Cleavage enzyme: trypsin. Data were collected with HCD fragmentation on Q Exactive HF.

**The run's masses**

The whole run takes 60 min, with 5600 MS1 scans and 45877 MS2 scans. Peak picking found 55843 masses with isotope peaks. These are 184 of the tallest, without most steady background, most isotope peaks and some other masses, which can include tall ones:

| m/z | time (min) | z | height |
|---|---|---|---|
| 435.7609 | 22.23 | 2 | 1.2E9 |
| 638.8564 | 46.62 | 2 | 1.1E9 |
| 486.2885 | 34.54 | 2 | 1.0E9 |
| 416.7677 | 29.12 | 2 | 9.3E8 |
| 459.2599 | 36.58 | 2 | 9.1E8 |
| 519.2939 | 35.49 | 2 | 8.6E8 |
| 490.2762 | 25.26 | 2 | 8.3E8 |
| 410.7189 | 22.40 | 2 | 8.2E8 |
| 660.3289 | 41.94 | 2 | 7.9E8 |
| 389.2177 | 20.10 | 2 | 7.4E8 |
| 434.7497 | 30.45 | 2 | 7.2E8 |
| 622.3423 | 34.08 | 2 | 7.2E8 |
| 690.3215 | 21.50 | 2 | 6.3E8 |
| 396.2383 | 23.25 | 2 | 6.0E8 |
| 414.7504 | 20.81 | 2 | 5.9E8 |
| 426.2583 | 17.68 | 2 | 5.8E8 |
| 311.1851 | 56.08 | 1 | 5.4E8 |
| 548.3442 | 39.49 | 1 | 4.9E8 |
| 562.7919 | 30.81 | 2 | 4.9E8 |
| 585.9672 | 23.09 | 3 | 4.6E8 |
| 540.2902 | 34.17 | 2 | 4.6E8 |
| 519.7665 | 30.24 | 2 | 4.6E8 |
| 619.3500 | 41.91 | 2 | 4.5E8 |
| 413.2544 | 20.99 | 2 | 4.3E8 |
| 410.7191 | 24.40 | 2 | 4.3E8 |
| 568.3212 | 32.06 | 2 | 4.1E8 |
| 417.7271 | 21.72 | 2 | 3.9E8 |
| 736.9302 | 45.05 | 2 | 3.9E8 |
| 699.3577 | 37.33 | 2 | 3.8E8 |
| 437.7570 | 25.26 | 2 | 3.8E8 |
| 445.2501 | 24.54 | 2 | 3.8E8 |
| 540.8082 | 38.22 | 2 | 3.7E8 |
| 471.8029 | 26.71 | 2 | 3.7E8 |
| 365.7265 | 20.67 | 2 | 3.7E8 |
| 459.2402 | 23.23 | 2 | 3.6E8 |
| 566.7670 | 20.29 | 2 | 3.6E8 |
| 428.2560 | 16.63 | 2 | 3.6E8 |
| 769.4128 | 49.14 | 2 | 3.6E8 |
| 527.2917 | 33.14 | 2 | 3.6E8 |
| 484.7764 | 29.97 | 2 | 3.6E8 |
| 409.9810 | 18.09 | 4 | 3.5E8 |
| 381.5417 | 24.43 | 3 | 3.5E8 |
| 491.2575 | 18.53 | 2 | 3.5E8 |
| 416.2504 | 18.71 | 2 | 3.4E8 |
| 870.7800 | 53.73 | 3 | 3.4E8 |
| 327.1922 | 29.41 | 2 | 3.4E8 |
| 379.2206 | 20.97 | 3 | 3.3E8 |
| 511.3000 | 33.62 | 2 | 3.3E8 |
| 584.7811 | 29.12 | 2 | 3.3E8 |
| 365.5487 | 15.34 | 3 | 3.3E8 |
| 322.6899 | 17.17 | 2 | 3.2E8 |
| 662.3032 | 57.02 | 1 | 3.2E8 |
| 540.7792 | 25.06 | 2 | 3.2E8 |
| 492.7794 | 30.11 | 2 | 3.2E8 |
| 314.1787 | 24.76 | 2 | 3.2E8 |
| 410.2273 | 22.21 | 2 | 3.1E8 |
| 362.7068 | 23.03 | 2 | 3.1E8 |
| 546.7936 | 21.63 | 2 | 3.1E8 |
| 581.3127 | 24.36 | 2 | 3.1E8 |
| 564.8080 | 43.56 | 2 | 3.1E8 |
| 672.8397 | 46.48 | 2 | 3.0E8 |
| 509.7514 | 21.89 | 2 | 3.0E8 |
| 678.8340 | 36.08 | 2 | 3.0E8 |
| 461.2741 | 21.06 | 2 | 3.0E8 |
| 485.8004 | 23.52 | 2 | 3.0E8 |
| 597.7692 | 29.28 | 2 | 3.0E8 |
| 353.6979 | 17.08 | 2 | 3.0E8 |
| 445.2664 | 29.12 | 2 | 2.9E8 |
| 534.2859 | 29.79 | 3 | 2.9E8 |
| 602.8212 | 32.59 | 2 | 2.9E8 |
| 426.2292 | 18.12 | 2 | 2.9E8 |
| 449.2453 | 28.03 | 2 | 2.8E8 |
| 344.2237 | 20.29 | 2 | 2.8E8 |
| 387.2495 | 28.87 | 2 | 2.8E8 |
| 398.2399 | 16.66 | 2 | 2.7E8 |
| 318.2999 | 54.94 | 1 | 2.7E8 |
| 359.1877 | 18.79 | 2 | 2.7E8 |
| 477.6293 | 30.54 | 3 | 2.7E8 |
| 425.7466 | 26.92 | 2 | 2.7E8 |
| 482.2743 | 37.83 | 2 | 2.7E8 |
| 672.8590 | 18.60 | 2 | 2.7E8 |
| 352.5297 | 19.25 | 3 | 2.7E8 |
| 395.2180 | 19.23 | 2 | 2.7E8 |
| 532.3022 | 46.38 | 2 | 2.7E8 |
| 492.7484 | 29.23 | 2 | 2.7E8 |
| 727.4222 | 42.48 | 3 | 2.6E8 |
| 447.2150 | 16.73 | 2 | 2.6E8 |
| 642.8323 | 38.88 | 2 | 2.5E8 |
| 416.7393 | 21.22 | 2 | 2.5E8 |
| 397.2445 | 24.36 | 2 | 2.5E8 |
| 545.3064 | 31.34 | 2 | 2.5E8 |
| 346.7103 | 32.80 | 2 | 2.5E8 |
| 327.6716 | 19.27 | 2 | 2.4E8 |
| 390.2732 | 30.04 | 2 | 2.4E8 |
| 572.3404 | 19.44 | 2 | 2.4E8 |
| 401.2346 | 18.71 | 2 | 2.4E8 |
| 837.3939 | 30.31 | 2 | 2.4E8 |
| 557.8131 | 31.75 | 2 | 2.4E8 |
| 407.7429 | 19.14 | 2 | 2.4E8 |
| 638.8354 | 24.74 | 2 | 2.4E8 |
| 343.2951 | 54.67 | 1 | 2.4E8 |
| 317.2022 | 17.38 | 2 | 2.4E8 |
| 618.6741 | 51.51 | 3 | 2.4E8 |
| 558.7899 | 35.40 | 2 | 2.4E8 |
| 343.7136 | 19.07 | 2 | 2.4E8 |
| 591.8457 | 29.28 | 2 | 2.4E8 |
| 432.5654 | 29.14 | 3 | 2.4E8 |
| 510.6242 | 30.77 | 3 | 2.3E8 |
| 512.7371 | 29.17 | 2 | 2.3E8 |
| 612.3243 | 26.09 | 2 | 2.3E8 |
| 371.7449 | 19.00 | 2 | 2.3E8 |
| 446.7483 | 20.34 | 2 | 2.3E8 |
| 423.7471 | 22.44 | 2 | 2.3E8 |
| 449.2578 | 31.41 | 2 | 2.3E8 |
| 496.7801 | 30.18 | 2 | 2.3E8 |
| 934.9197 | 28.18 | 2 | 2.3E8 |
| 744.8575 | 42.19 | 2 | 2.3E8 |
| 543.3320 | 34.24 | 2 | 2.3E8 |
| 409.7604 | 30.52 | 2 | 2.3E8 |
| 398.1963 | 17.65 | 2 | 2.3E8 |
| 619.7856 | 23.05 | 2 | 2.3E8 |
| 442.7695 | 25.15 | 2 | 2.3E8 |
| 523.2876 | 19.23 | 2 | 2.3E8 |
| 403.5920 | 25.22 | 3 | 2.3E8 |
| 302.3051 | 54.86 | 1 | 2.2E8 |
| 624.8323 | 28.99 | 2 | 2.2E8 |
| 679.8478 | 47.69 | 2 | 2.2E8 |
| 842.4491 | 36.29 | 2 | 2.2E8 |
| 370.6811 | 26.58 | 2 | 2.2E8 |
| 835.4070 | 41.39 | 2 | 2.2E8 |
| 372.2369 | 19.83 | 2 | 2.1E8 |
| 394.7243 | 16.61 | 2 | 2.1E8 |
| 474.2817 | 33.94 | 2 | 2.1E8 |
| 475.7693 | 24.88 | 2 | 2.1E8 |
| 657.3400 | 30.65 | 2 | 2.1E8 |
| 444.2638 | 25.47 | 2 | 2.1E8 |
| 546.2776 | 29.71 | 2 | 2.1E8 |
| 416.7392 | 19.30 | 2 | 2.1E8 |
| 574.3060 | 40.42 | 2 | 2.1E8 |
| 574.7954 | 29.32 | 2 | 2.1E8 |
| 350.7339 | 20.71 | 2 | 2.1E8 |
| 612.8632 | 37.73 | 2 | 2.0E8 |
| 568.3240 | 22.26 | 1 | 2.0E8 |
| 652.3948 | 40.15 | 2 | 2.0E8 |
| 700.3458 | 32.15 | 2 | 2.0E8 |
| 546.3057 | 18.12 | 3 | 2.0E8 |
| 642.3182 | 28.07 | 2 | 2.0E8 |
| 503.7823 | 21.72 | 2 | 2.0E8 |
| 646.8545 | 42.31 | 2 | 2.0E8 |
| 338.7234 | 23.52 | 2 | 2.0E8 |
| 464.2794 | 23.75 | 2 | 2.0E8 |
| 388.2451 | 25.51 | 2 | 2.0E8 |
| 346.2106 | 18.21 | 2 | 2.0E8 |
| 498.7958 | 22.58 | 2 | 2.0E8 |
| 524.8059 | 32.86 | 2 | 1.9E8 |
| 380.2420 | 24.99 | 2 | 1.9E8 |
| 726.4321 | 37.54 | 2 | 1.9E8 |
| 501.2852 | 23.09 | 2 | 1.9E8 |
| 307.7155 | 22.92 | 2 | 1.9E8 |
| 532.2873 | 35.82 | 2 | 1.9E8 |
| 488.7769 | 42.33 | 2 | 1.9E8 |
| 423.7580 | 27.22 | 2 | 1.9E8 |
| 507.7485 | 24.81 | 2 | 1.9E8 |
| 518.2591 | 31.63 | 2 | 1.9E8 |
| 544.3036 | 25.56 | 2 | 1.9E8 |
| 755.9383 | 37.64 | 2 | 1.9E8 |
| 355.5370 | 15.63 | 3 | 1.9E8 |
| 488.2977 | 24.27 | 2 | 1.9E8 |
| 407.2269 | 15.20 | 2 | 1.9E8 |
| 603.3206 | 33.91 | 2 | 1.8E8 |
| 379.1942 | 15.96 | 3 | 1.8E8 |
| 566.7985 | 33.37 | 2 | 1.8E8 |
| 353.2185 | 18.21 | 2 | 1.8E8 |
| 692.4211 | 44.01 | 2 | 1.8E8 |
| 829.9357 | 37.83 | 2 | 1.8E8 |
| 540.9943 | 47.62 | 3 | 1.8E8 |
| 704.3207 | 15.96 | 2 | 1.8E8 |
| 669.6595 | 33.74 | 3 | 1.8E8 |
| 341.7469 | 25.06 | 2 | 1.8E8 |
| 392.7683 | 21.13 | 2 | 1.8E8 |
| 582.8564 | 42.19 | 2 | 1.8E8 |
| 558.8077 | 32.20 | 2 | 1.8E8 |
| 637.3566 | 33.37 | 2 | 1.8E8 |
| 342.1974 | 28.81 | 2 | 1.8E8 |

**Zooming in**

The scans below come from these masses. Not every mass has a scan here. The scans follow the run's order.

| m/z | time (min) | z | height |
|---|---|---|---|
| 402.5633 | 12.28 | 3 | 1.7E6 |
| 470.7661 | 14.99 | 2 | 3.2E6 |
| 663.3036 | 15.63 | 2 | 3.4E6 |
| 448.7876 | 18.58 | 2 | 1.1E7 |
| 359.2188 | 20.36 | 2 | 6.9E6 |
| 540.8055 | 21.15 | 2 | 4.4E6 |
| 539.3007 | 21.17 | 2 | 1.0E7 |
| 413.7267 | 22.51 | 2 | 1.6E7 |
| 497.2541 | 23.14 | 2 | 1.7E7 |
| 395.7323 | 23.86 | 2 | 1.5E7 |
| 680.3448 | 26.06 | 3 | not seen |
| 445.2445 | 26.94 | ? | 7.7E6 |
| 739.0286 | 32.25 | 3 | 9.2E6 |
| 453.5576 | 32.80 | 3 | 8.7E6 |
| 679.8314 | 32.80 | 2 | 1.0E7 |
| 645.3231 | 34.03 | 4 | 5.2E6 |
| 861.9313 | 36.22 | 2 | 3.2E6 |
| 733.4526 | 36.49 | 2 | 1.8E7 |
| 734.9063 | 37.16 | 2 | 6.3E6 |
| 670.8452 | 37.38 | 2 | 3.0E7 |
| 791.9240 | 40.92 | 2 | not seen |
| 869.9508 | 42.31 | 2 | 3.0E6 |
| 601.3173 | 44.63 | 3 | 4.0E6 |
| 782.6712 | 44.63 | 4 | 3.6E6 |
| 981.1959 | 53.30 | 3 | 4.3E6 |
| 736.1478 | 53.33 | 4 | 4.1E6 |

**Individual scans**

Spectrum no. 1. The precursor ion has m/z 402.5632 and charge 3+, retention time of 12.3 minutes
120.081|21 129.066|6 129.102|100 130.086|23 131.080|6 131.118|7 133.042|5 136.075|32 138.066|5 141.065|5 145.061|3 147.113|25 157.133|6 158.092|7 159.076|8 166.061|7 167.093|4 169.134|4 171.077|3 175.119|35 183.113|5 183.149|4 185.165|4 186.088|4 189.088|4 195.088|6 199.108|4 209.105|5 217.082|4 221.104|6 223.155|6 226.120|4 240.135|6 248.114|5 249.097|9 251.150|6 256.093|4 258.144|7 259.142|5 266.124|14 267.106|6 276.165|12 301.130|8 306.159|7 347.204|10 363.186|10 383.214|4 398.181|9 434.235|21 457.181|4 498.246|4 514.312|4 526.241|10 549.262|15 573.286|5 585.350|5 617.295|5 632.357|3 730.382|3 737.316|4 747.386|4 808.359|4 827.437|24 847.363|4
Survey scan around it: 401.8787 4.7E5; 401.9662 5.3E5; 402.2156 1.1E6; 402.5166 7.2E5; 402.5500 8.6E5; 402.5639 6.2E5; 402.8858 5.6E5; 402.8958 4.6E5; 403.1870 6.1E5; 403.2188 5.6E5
What each peak is:
- y1 +R, 175.119
- y5, 514.312
- y6 +A, 585.350
- b2 +EH, 267.106
- y1-NH3, 158.092
- b2-H2O, 249.097
Best match: EHILQAGGPKR
Conf.: low, 50%
Other contenders: something unlisted (low, 50%)

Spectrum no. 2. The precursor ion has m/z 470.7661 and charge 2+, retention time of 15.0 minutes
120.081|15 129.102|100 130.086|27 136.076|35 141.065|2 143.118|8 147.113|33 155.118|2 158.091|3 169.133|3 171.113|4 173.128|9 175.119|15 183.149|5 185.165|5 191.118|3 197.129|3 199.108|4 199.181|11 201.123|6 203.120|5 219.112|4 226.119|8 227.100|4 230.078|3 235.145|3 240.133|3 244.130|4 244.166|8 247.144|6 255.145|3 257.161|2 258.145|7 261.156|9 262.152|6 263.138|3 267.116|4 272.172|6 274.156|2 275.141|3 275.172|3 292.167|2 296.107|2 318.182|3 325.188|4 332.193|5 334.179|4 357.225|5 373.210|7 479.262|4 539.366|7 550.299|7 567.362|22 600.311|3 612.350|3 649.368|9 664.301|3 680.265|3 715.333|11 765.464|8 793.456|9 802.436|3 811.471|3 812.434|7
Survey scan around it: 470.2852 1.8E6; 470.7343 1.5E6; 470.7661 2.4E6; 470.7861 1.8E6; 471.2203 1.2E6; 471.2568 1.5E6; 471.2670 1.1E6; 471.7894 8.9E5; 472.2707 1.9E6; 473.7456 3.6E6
What each peak is:
- y1 +K, 147.113
- y2 +N, 261.156
- y3 +A, 332.193
- y4 +F, 479.262
- y4++, 240.133
- y5 +A, 550.299
- y6 +V, 649.368
- y6++, 325.188
- y7 +Y, 812.434
- b2 +KY, 292.167
- y1-H2O, 129.102
- y1-NH3, 130.086
- y2-NH3, 244.130
- b2-H2O, 274.156
- b2-NH3, 275.141
- internal VAF, 318.182
- internal YVA, 334.179
- immonium F, 120.081
- immonium Y, 136.076
Best match: KYVAFANK
Conf.: high, 99%

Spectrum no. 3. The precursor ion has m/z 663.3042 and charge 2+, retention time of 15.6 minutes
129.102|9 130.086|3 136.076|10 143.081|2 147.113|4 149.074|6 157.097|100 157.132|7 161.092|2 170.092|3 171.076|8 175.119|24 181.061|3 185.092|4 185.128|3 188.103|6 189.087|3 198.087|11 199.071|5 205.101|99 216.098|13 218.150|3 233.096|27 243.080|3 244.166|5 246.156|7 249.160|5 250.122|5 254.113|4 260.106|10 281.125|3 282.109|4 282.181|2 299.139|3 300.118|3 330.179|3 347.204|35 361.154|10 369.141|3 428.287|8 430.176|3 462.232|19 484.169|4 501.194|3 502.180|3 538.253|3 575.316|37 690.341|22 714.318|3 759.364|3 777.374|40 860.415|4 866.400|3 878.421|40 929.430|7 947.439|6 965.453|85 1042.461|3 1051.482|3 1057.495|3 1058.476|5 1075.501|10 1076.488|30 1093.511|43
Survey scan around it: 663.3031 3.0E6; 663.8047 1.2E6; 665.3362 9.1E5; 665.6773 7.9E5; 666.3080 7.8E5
What each peak is:
- y1 +R, 175.119
- y2 +A, 246.156
- y3 +T, 347.204
- y4 +D, 462.232
- y5 +L, 575.316
- y6 +D, 690.341
- y7 +S, 777.374
- y8 +T, 878.421
- y9 +S, 965.453
- y10 +Q, 1093.511
- b2 +TM, 233.096
- b3 +Q, 361.154
- y3-NH3, 330.179
- y7-H2O, 759.364
- y8-H2O, 860.415
- y9-H2O, 947.439
- y10-H2O, 1075.501
- y10-NH3, 1076.488
- y10-H2O++, 538.253
- b4-H2O, 430.176
- a2, 205.101
- internal ST-CO, 161.092
- internal ST-H2O, 171.076
- internal QS-CO, 188.103
- internal ST, 189.087
- internal QS-H2O, 198.087
- internal QS, 216.098
- internal MQ, 260.106
Best match: TMQSTSDLDTAR
Conf.: high, 99%

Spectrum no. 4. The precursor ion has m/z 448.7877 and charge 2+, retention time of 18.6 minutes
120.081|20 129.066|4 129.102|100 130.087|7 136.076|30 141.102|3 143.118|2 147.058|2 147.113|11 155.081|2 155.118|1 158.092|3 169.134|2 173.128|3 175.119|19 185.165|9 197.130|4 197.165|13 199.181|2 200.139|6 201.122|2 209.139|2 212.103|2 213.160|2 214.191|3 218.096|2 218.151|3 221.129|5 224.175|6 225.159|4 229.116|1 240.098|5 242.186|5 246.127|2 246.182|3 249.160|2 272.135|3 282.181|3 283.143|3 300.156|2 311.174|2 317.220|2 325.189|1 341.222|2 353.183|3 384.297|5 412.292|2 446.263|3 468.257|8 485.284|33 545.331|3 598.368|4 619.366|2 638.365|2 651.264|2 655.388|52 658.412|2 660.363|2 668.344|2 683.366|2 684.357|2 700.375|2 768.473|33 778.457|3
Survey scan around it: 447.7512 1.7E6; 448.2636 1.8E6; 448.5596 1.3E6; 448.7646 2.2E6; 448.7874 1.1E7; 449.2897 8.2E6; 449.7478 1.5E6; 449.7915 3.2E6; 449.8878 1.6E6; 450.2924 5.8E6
What each peak is:
- y1 +R, 175.119
- y4 +PVN, 485.284
- y5 +L, 598.368
- y6 +G, 655.388
- y7 +L, 768.473
- b2 +KL, 242.186
- b4 +GL, 412.292
- y1-NH3, 158.092
- y2-NH3, 272.135
- y4-NH3, 468.257
- y6-NH3, 638.365
- b2-H2O, 224.175
- b2-NH3, 225.159
- b3-NH3, 282.181
- a2, 214.191
- a4, 384.297
- internal PVN, 311.174
Best match: KLGLPVNR
Conf.: high, 99%

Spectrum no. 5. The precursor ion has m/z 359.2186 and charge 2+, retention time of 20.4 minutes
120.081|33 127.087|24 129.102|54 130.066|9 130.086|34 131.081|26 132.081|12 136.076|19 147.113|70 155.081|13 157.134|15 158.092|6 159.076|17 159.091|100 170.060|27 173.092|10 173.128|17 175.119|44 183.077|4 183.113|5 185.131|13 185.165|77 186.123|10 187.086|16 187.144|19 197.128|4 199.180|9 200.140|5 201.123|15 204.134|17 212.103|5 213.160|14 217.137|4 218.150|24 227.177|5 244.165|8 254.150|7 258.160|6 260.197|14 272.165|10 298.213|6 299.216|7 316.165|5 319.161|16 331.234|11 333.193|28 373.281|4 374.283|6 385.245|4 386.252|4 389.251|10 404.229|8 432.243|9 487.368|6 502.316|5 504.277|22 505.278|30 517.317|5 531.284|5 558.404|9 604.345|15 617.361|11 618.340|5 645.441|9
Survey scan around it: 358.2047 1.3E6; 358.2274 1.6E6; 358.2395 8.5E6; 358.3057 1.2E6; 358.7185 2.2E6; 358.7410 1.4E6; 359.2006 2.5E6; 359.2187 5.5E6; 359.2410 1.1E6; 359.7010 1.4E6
What each peak is: no assignments
Best match: no confident match

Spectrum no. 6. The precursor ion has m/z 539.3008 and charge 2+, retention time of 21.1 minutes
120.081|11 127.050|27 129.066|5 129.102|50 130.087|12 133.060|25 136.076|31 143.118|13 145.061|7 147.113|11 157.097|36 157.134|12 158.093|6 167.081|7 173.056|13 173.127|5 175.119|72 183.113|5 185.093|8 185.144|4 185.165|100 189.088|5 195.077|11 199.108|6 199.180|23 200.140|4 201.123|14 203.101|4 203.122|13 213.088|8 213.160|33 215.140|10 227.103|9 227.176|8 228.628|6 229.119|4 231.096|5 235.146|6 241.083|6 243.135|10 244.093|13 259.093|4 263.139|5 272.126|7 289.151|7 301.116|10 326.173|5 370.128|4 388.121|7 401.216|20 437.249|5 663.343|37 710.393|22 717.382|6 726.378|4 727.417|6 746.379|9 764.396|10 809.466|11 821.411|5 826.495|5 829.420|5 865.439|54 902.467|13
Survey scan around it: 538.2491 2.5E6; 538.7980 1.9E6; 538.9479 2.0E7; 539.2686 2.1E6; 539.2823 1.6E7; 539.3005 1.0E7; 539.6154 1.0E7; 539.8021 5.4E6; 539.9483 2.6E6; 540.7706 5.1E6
What each peak is:
- y1 +R, 175.119
- y3 +VY, 437.249
- y5 +PE, 663.343
- y6 +T, 764.396
- y7 +T, 865.439
- b2 +IV, 213.160
- y1-NH3, 158.093
- y6-H2O, 746.379
- a2, 185.165
- internal PEV, 326.173
- immonium Y, 136.076
Best match: IVTTPEVYR
Conf.: high, 99%

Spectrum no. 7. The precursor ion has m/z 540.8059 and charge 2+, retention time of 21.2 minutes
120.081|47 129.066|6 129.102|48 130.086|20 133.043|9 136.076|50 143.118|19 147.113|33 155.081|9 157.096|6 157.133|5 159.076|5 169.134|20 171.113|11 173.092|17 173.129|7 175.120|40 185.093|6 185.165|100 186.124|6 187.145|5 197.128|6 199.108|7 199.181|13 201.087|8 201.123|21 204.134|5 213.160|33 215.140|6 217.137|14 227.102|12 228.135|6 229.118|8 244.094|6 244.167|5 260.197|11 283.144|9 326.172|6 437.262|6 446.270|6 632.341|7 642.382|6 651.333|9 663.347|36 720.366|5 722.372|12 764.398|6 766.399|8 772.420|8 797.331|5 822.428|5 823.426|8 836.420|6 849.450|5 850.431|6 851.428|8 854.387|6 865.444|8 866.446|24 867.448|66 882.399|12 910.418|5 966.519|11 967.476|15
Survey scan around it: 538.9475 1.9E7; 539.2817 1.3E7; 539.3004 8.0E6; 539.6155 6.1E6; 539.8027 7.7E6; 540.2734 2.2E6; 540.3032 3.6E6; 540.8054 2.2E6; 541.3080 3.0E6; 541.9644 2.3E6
What each peak is:
- y1 +R, 175.120
- y5, 663.347
- y6 +T, 764.398
- y7 +T, 865.444
- b2 +IV, 213.160
- a2, 185.165
- internal PEV, 326.172
- immonium Y, 136.076
- y7 M+1, 866.446
- y7 M+2, 867.448
Best match: IVTTPEVYR isolated at M+3
Conf.: high, 98%

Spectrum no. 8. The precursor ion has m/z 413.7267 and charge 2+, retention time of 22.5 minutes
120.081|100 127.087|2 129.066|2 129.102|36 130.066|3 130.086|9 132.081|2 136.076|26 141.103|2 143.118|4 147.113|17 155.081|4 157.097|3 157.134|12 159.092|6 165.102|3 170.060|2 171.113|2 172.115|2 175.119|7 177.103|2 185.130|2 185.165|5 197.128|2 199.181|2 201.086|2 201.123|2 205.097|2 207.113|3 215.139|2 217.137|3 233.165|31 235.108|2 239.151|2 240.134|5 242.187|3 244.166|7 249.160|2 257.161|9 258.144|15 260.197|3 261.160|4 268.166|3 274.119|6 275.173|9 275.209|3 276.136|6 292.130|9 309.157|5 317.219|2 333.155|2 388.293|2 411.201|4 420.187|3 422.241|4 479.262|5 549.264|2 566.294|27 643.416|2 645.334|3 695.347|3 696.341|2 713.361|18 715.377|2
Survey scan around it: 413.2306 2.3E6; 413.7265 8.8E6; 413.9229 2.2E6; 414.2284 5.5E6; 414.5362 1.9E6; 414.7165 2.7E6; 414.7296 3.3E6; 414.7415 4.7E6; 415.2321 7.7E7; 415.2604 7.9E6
What each peak is:
- y1 +K, 147.113
- y2 +Q, 275.173
- y3 +F, 422.241
- y4 +G, 479.262
- y4++, 240.134
- y5 +S, 566.294
- y6 +F, 713.361
- b2 +IF, 261.160
- y1-H2O, 129.102
- y1-NH3, 130.086
- y2-H2O, 257.161
- y2-NH3, 258.144
- y5-NH3, 549.264
- y6-H2O, 695.347
- y6-NH3, 696.341
- a2, 233.165
- internal GF-CO, 177.103
- internal GF, 205.097
- internal FS-CO, 207.113
- internal FS, 235.108
- internal FSG-H2O, 274.119
- internal FQ, 276.136
- internal FSG, 292.130
- internal GFQ, 333.155
- internal SGFQ, 420.187
- immonium F, 120.081
Best match: IFSGFQK
Conf.: high, 99%

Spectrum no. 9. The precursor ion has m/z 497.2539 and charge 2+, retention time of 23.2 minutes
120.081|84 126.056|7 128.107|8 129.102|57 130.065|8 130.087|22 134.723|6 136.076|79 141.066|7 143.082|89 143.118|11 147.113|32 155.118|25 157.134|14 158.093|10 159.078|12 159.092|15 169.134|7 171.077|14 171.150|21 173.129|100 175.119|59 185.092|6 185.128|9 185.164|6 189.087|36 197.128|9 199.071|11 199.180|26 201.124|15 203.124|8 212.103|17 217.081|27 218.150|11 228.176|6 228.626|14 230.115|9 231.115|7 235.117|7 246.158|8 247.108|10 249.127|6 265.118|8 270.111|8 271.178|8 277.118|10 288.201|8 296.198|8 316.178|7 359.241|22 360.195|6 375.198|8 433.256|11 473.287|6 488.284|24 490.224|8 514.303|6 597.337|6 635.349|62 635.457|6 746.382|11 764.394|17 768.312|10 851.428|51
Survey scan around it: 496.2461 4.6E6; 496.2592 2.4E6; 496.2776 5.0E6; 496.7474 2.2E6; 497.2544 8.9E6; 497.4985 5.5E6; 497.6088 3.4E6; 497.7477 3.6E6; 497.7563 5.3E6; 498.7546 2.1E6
What each peak is:
- y1 +R, 175.119
- y2 +L, 288.201
- y3 +A, 359.241
- y4 +E, 488.284
- y5 +F, 635.349
- y6 +E, 764.394
- y7 +S, 851.428
- b2 +AA, 143.082
- b3 +S, 230.115
- y1-NH3, 158.093
- y2-NH3, 271.178
- y6-H2O, 746.382
- b3-H2O, 212.103
- immonium F, 120.081
Best match: AASEFEALR
Conf.: high, 99%

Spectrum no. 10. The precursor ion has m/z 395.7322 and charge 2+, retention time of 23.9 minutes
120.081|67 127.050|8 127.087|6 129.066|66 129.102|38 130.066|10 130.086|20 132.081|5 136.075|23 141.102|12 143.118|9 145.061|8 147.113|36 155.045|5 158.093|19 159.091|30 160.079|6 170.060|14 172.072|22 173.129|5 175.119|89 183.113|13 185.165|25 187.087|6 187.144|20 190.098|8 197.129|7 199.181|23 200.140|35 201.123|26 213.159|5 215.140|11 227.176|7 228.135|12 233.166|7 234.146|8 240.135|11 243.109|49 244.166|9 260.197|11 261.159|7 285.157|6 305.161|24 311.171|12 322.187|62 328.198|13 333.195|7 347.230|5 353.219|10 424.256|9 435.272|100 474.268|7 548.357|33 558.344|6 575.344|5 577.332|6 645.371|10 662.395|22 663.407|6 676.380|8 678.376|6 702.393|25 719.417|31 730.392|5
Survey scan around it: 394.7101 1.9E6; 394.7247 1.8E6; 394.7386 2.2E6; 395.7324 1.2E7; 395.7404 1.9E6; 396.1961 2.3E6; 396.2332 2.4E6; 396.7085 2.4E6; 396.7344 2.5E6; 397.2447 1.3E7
What each peak is:
- y1 +R, 175.119
- y2 +F, 322.187
- y3 +I, 435.272
- y4 +I, 548.357
- y5 +N, 662.395
- y6 +G, 719.417
- b2 +AG, 129.066
- b3 +N, 243.109
- y1-NH3, 158.093
- y2-NH3, 305.161
- y5-NH3, 645.371
- y6-NH3, 702.393
- internal GN, 172.072
- internal II-CO, 199.181
- internal NI-CO, 200.140
- internal II, 227.176
- internal NI, 228.135
- internal IF-CO, 233.166
- internal IF, 261.159
- internal GNI, 285.157
- immonium F, 120.081
Best match: AGNIIFR
Conf.: high, 99%

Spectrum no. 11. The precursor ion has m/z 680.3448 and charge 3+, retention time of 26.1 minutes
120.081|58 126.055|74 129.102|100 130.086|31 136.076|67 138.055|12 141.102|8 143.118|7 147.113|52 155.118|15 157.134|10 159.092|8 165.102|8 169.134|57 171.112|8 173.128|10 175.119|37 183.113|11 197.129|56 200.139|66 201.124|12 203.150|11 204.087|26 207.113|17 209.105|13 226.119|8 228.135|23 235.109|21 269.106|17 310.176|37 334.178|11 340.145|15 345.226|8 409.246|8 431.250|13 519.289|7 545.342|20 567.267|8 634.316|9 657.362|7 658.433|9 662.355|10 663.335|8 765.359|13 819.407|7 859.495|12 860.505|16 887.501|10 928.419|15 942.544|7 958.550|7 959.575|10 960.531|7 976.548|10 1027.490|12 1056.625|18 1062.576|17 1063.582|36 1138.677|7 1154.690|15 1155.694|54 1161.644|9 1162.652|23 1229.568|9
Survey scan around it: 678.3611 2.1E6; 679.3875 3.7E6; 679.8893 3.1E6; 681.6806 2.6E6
What each peak is:
- y1 +K, 147.113
- y2 +Y, 310.176
- y3 +V, 409.246
- y5 +TF, 657.362
- y10, 1229.568
- b2 +NI, 228.135
- b5 +MHA, 567.267
- y1-H2O, 129.102
- y1-NH3, 130.086
- b6-NH3, 663.335
- a2, 200.139
- internal MHA, 340.145
- immonium F, 120.081
- immonium Y, 136.076
Best match: NIMHAIKGEEQETFVYK isolated at M+2
Conf.: fairly high, 90%

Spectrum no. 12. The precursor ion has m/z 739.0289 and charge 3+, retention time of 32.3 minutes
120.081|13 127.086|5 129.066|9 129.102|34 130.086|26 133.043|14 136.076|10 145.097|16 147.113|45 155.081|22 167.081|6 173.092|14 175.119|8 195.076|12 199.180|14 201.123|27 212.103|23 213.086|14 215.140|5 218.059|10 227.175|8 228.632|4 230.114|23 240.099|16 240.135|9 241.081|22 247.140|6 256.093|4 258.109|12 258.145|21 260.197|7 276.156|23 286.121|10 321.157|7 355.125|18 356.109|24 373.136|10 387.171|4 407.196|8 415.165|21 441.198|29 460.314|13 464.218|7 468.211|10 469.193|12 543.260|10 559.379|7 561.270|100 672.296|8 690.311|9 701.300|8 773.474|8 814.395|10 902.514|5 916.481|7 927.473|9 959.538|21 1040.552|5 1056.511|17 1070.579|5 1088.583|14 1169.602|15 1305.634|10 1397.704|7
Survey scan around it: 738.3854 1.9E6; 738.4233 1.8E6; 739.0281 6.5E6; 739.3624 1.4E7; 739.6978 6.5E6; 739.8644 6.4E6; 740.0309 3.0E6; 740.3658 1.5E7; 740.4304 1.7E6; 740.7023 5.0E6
What each peak is:
- y1 +K, 147.113
- y2 +E, 276.156
- y3 +M, 407.196
- y4 +G, 464.218
- y5 +P, 561.270
- y6 +E, 690.311
- y8 +LL, 916.481
- b2 +QE, 258.109
- b3 +D, 373.136
- y1-H2O, 129.102
- y1-NH3, 130.086
- y2-H2O, 258.145
- y5-H2O, 543.260
- y6-H2O, 672.296
- b2-H2O, 240.099
- b2-NH3, 241.081
- b3-H2O, 355.125
- b3-NH3, 356.109
- b4-H2O, 468.211
- b4-NH3, 469.193
- a2, 230.114
- internal PG-CO, 127.086
- internal PG, 155.081
- internal II-CO, 199.180
- internal IT, 215.140
- internal II, 227.175
- internal PGM, 286.121
- internal EPGM, 415.165
- immonium C(cam), 133.043
Best match: QEDIITC[+57.0215]RPADLLEPGMEK
Conf.: high, 99%

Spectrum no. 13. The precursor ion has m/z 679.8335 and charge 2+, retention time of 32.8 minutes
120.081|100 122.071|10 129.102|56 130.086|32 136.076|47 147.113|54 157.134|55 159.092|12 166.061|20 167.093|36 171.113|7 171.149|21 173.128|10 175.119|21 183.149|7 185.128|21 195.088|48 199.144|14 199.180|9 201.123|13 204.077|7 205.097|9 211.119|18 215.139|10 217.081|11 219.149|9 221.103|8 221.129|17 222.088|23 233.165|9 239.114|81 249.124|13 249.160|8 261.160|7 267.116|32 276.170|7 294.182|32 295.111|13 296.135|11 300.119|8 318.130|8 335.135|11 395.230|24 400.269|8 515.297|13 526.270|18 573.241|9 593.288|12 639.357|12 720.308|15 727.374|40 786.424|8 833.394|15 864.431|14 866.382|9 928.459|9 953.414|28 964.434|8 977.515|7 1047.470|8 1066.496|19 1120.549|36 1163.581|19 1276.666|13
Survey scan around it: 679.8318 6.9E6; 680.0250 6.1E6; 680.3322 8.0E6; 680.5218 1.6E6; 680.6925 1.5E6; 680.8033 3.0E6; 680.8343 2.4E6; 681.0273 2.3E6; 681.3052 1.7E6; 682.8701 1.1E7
What each peak is:
- y1 +K, 147.113
- y2 +F, 294.182
- y3 +T, 395.230
- y4 +M, 526.270
- y5 +L, 639.357
- y6 +F, 786.424
- y9 +GNY, 1120.549
- b2 +TH, 239.114
- b3 +G, 296.135
- b5 +NY, 573.241
- b6 +F, 720.308
- b7 +L, 833.394
- b8 +M, 964.434
- y1-H2O, 129.102
- y1-NH3, 130.086
- y2-H2O, 276.170
- b2-H2O, 221.103
- b9-H2O, 1047.470
- a2, 211.119
- internal HG-CO, 167.093
- internal HG, 195.088
- internal TF-CO, 221.129
- internal FL-CO, 233.165
- internal TF, 249.124
- internal FL, 261.160
- internal GNY, 335.135
- immonium F, 120.081
- immonium Y, 136.076
Best match: THGNYFLMTFK
Conf.: high, 99%

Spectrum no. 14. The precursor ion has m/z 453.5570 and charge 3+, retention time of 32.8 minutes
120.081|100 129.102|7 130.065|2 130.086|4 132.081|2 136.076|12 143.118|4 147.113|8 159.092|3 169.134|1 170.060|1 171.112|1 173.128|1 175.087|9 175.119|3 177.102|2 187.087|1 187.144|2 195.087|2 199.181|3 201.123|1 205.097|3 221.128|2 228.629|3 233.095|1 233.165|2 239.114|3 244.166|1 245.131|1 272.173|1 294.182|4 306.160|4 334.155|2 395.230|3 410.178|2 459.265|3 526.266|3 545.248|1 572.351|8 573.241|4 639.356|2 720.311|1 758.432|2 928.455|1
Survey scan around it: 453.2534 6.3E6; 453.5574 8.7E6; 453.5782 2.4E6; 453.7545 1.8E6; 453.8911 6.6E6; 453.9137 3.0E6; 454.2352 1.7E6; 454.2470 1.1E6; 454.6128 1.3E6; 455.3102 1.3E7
Same neutral mass as scan 13, in a different charge state and at about the same time. Shared peaks include scan 13's b2, b5, b6, y1, y2, y3, y4 and y5.
What each peak is:
- y1 +K, 147.113
- y2 +F, 294.182
- y3 +T, 395.230
- y4 +M, 526.266
- y5 +L, 639.356
- b2 +TH, 239.114
- b4 +GN, 410.178
- b5 +Y, 573.241
- b6 +F, 720.311
- y1-H2O, 129.102
- y1-NH3, 130.086
- a5, 545.248
- internal HG, 195.087
- internal MT, 233.095
- internal LM, 245.131
- immonium F, 120.081
- immonium Y, 136.076
Best match: THGNYFLMTFK
Conf.: high, 99%

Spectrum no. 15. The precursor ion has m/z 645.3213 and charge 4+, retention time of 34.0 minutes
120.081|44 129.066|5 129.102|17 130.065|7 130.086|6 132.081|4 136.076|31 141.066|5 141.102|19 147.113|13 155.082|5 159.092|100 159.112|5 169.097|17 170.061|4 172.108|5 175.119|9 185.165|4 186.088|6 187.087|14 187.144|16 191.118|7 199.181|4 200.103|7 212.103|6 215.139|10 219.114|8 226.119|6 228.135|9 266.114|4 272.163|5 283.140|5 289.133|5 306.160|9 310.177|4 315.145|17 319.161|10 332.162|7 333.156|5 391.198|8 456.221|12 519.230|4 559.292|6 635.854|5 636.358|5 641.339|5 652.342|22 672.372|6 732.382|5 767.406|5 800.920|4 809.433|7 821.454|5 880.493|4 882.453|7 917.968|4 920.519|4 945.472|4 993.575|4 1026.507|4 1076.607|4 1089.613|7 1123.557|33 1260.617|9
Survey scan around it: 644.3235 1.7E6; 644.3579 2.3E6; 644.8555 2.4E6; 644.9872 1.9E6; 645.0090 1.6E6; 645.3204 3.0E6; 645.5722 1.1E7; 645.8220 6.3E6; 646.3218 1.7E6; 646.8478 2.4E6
What each peak is:
- y1 +K, 147.113
- y3 +GD, 319.161
- y4 +H, 456.221
- y6 +PV, 652.342
- y9 +TC[+57.0215]I, 1026.507
- y10 +P, 1123.557
- y11 +H, 1260.617
- y14++ +VQI, 800.920
- y15++ +Y, 882.453
- y16++ +A, 917.968
- b2 +GA, 129.066
- b3 +W, 315.145
- y1-H2O, 129.102
- y1-NH3, 130.086
- internal PA-CO, 141.102
- internal PA, 169.097
- internal AN, 186.088
- internal FA-CO, 191.118
- internal NP, 212.103
- internal FA, 219.114
- internal VQ, 228.135
- internal ANP, 283.140
- internal PAY, 332.162
- internal FAN, 333.156
- internal YVQ, 391.198
- internal PAYVQ, 559.292
- internal PAYVQI, 672.372
- immonium F, 120.081
- immonium Y, 136.076
- immonium W, 159.092
Best match: GAWFANPAYVQIHPTC[+57.0215]IPVHGDK
Conf.: high, 99%

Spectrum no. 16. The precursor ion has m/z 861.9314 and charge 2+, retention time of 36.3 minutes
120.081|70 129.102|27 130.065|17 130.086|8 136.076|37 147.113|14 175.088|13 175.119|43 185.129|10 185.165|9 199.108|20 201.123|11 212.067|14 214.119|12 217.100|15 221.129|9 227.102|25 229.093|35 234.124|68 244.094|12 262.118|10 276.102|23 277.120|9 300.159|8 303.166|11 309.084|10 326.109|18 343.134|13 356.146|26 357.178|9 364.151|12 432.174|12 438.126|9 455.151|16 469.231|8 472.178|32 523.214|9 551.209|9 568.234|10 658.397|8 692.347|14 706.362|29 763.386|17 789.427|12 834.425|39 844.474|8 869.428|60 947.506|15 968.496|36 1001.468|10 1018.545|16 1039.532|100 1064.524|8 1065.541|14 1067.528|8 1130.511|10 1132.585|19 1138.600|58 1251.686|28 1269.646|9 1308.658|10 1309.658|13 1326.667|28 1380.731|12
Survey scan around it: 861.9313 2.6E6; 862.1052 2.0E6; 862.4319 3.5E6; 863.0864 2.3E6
What each peak is:
- y1 +R, 175.119
- y6, 706.362
- y7 +Y, 869.428
- y8 +V, 968.496
- y9 +A, 1039.532
- y10 +V, 1138.600
- y11 +L, 1251.686
- y12 +E, 1380.731
- b2 +NN, 229.093
- b3 +N, 343.134
- b4 +E, 472.178
- b2-NH3, 212.067
- b3-NH3, 326.109
- b4-NH3, 455.151
- b5-NH3, 568.234
- internal VN, 214.119
- internal NF-CO, 234.124
- internal NE, 244.094
- internal NF, 262.118
- internal NEL, 357.178
- immonium F, 120.081
- immonium Y, 136.076
Best match: NNNELVAVYGNFVNR
Conf.: high, 99%

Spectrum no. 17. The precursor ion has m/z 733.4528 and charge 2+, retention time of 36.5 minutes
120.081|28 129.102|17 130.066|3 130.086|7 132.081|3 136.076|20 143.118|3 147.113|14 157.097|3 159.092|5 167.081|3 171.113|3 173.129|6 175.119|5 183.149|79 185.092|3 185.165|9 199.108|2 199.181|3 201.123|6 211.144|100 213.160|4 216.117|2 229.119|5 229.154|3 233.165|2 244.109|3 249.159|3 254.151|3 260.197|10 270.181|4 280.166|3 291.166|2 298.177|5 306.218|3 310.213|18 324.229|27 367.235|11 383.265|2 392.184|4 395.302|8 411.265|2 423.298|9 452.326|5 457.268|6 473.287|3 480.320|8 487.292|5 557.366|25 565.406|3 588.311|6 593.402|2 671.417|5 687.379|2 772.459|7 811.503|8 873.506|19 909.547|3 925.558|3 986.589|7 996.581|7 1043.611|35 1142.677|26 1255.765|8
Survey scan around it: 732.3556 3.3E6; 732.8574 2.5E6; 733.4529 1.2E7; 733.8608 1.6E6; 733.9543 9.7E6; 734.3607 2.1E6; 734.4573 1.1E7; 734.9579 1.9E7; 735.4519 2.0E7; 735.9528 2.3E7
What each peak is:
- y1 +K, 147.113
- y2 +I, 260.197
- y5 +PSI, 557.366
- y7 +TN, 772.459
- y8 +T, 873.506
- y9 +I, 986.589
- y10 +G, 1043.611
- y11 +V, 1142.677
- y12 +I, 1255.765
- b2 +LP, 211.144
- b3 +I, 324.229
- b4 +V, 423.298
- b5 +G, 480.320
- b6 +I, 593.402
- b9 +TTN, 909.547
- y1-H2O, 129.102
- y1-NH3, 130.086
- b3-H2O, 306.218
- a2, 183.149
- a4, 395.302
- a5, 452.326
- a6, 565.406
- internal GI-CO, 143.118
- internal VG, 157.097
- internal PS-H2O, 167.081
- internal GI, 171.113
- internal SI-CO, 173.129
- internal PS, 185.092
- internal IV-CO, 185.165
- internal SI, 201.123
- internal IV, 213.160
- internal IVG, 270.181
- internal PSI-H2O, 280.166
- internal PSI, 298.177
- internal PIV, 310.213
- internal PIVG, 367.235
- internal IVGI, 383.265
Best match: LPIVGITTNPSIIK
Conf.: high, 99%

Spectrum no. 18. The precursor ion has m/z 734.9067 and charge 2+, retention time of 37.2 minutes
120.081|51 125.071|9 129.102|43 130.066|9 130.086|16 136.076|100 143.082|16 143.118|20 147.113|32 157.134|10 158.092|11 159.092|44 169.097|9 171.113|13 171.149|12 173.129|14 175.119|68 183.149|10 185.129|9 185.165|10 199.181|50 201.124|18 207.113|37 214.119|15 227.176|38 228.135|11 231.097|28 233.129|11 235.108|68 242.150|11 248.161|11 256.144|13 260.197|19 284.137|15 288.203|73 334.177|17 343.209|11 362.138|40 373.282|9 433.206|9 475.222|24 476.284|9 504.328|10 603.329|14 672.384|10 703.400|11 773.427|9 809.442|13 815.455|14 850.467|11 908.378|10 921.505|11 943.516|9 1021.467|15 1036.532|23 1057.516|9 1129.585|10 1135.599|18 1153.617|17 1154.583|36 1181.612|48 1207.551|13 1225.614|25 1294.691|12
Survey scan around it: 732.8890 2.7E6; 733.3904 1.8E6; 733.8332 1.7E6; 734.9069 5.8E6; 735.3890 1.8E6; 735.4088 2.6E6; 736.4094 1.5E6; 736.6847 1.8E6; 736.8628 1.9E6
What each peak is:
- y1 +R, 175.119
- y2 +L, 288.203
- y4 +WE, 603.329
- b2 +LI, 227.176
- b9, 1181.612
- b10 +L, 1294.691
- y1-NH3, 158.092
- y7-NH3, 1057.516
- y8-NH3, 1154.583
- y9-NH3, 1225.614
- a2, 199.181
- a9, 1153.617
- immonium W, 159.092
Best match: LIAPWREWELR
Conf.: medium, 65%
Other contenders: something unlisted (very low, 35%)

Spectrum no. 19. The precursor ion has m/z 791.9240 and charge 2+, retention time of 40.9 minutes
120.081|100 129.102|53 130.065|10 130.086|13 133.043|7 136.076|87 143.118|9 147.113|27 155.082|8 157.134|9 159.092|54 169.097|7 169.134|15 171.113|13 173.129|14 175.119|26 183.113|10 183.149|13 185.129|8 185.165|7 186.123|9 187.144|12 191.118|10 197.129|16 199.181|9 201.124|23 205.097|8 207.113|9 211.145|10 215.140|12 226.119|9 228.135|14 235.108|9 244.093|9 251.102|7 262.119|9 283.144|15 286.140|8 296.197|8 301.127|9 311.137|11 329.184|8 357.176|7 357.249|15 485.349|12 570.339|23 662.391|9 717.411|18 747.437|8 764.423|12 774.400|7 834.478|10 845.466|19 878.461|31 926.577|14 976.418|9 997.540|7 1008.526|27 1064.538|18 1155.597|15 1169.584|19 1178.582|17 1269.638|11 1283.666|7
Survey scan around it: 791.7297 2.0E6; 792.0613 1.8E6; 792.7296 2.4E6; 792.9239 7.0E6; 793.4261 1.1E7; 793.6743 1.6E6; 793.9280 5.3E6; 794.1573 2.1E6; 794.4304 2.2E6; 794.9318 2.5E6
What each peak is:
- y1 +R, 175.119
- y5, 570.339
- y6 +F, 717.411
- y7 +Q, 845.466
- y8 +Y, 1008.526
- y9 +F, 1155.597
- y10 +N, 1269.638
- b2 +VT, 201.124
- b2-H2O, 183.113
- b3-H2O, 296.197
- a2, 173.129
- internal TLN, 329.184
- immonium F, 120.081
- immonium Y, 136.076
Best match: VTLNFYQFPLANR
Conf.: high, 99%

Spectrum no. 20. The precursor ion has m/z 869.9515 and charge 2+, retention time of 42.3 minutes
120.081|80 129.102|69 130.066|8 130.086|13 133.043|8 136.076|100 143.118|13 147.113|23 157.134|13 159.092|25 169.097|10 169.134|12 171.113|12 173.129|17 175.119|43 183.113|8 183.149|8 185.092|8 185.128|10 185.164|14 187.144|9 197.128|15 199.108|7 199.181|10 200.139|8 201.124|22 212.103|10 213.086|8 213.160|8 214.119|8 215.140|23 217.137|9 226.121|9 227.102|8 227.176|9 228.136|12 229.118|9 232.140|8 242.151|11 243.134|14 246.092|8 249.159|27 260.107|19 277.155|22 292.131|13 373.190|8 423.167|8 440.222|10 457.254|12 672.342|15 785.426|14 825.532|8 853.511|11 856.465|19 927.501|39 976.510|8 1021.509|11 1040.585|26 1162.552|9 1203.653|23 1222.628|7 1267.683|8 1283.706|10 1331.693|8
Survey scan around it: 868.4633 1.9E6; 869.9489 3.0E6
What each peak is:
- y1 +R, 175.119
- y4 +PGQ, 457.254
- y6 +TN, 672.342
- y7 +I, 785.426
- y8 +A, 856.465
- y9 +A, 927.501
- y10 +I, 1040.585
- y11 +Y, 1203.653
- b2 +YI, 277.155
- y4-NH3, 440.222
- a2, 249.159
- internal IMQ, 373.190
- internal MQY, 423.167
- immonium Y, 136.076
Best match: YIMQYIAAITNPGQR
Conf.: high, 99%

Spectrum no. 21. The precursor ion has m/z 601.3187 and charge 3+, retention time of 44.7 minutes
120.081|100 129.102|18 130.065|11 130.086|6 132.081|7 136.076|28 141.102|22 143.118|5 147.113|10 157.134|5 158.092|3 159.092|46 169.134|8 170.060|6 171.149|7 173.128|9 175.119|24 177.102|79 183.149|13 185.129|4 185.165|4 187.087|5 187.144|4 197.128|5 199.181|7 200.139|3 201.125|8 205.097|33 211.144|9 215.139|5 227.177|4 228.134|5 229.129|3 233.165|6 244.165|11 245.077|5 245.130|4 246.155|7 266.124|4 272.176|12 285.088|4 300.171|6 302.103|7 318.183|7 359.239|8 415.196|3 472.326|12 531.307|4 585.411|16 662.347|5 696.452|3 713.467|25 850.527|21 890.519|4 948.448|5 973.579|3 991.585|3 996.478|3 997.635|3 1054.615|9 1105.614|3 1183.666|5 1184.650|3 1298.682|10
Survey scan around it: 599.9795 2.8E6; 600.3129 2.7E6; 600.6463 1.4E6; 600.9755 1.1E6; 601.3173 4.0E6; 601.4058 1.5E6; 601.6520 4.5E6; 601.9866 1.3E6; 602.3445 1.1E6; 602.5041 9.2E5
What each peak is:
- y1 +R, 175.119
- y2 +A, 246.155
- y3 +L, 359.239
- y4 +L, 472.326
- y5 +L, 585.411
- y6 +Q, 713.467
- y7 +H, 850.527
- y9 +GF, 1054.615
- y10 +E, 1183.666
- y11 +D, 1298.682
- b2 +GF, 205.097
- b3 +L, 318.183
- y1-NH3, 158.092
- y2-NH3, 229.129
- y6-NH3, 696.452
- b2-H2O, 187.087
- b3-H2O, 300.171
- a2, 177.102
- internal LA-CO, 157.134
- internal LA, 185.129
- internal LL-CO, 199.181
- internal LL, 227.177
- internal DE, 245.077
- internal HQ, 266.124
- internal LWD, 415.196
- immonium F, 120.081
- immonium W, 159.092
Best match: GFLWDEGFHQLLLAR
Conf.: high, 99%

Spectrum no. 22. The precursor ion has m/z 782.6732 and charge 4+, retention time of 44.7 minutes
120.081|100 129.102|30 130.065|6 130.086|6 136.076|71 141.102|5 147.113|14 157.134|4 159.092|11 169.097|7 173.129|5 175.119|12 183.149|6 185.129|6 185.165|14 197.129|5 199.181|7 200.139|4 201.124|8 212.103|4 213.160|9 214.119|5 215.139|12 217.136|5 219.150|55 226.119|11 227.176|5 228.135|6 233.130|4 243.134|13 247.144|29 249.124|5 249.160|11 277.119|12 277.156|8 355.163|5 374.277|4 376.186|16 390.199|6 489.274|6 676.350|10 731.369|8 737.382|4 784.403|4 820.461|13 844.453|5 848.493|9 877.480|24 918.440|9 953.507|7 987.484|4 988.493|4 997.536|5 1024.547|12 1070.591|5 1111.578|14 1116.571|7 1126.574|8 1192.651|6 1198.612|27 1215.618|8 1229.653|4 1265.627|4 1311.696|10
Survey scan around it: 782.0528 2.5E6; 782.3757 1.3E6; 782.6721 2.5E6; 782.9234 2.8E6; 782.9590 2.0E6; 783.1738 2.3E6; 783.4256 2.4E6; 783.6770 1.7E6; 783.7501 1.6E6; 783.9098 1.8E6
What each peak is:
- y1 +K, 147.113
- y3 +VK, 374.277
- y7, 820.461
- y8 +G, 877.480
- y9 +F, 1024.547
- y10 +S, 1111.578
- y11 +S, 1198.612
- y12 +L, 1311.696
- b2 +VF, 247.144
- b3 +E, 376.186
- b4 +L, 489.274
- y1-H2O, 129.102
- y1-NH3, 130.086
- a2, 219.150
- internal PA-CO, 141.102
- internal PA, 169.097
- internal LS-CO, 173.129
- internal LV-CO, 185.165
- internal LL-CO, 199.181
- internal NI-CO, 200.139
- internal LS, 201.124
- internal LV, 213.160
- internal EL-CO, 215.139
- internal PAG, 226.119
- internal LL, 227.176
- internal NI, 228.135
- internal EL, 243.134
- internal FE-CO, 249.124
- internal YL-CO, 249.160
- internal FE, 277.119
- internal YL, 277.156
- immonium F, 120.081
- immonium Y, 136.076
Best match: VFELVSANIDKPAGVYLLSSFGPSFDVKK
Conf.: fairly high, 90%

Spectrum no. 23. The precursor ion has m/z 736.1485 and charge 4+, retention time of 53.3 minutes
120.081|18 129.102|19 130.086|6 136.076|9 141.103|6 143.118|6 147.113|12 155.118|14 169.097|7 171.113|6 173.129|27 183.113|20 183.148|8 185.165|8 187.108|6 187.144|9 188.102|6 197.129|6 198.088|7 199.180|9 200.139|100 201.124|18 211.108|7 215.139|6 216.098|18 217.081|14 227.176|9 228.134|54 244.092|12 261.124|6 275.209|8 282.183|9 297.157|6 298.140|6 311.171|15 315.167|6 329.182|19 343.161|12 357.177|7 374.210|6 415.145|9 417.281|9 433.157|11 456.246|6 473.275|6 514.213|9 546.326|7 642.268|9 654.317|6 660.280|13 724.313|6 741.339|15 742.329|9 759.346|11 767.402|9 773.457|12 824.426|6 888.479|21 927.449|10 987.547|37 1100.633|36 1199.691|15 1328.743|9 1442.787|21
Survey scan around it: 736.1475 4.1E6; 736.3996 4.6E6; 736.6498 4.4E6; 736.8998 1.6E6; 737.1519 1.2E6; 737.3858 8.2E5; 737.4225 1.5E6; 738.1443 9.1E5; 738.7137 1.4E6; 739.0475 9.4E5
What each peak is:
- y1 +K, 147.113
- y2 +K, 275.209
- y4 +AA, 417.281
- y5 +E, 546.326
- y7 +NL, 773.457
- y8 +D, 888.479
- y9 +V, 987.547
- y10 +I, 1100.633
- y11 +V, 1199.691
- y12 +E, 1328.743
- y13 +N, 1442.787
- b2 +NL, 228.134
- b3 +S, 315.167
- b6 +EDT, 660.280
- b7 +V, 759.346
- y1-H2O, 129.102
- y1-NH3, 130.086
- b2-NH3, 211.108
- b3-H2O, 297.157
- b3-NH3, 298.140
- b6-H2O, 642.268
- b7-H2O, 741.339
- b7-NH3, 742.329
- b9-H2O, 927.449
- a2, 200.139
- internal VS-H2O, 169.097
- internal LS-CO, 173.129
- internal LS-H2O, 183.113
- internal VS, 187.108
- internal TI-CO, 187.144
- internal NT-CO, 188.102
- internal TI-H2O, 197.129
- internal NT-H2O, 198.088
- internal IL-CO, 199.180
- internal LS, 201.124
- internal TI, 215.139
- internal NT, 216.098
- internal SE, 217.081
- internal IL, 227.176
- internal NE, 244.092
- internal LNT-H2O, 311.171
- internal LNT, 329.182
- internal NEV, 343.161
- internal INE, 357.177
- internal SEDT, 433.157
- internal INEV, 456.246
Best match: NLSEDTVVSILNTINEVIVDNLEAAKK
Conf.: high, 99%

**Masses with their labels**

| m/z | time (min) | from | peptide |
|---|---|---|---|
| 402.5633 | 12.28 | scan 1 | EHILQAGGPKR (only a guess) |
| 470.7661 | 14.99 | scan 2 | KYVAFANK |
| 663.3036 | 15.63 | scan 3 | TMQSTSDLDTAR |
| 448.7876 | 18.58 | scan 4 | KLGLPVNR |
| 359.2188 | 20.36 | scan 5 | unassigned |
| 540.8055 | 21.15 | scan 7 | IVTTPEVYR isolated at M+3 |
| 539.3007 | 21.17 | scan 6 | IVTTPEVYR |
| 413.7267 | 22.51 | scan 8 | IFSGFQK |
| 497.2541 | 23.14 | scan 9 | AASEFEALR |
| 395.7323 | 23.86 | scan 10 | AGNIIFR |
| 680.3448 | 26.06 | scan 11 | NIMHAIKGEEQETFVYK isolated at M+2 |
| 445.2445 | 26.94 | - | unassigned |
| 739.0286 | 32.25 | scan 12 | QEDIITC[+57.0215]RPADLLEPGMEK |
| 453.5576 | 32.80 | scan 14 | THGNYFLMTFK |
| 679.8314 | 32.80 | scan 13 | THGNYFLMTFK |
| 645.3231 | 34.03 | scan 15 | GAWFANPAYVQIHPTC[+57.0215]IPVHGDK |
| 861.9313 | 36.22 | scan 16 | NNNELVAVYGNFVNR |
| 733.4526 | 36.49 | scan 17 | LPIVGITTNPSIIK |
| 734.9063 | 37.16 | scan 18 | LIAPWREWELR (uncertain) |
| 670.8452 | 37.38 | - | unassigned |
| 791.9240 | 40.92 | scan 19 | VTLNFYQFPLANR |
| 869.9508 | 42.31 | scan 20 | YIMQYIAAITNPGQR |
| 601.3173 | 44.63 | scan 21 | GFLWDEGFHQLLLAR |
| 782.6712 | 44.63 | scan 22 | VFELVSANIDKPAGVYLLSSFGPSFDVKK |
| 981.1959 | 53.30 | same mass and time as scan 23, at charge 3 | NLSEDTVVSILNTINEVIVDNLEAAKK |
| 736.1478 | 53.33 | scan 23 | NLSEDTVVSILNTINEVIVDNLEAAKK |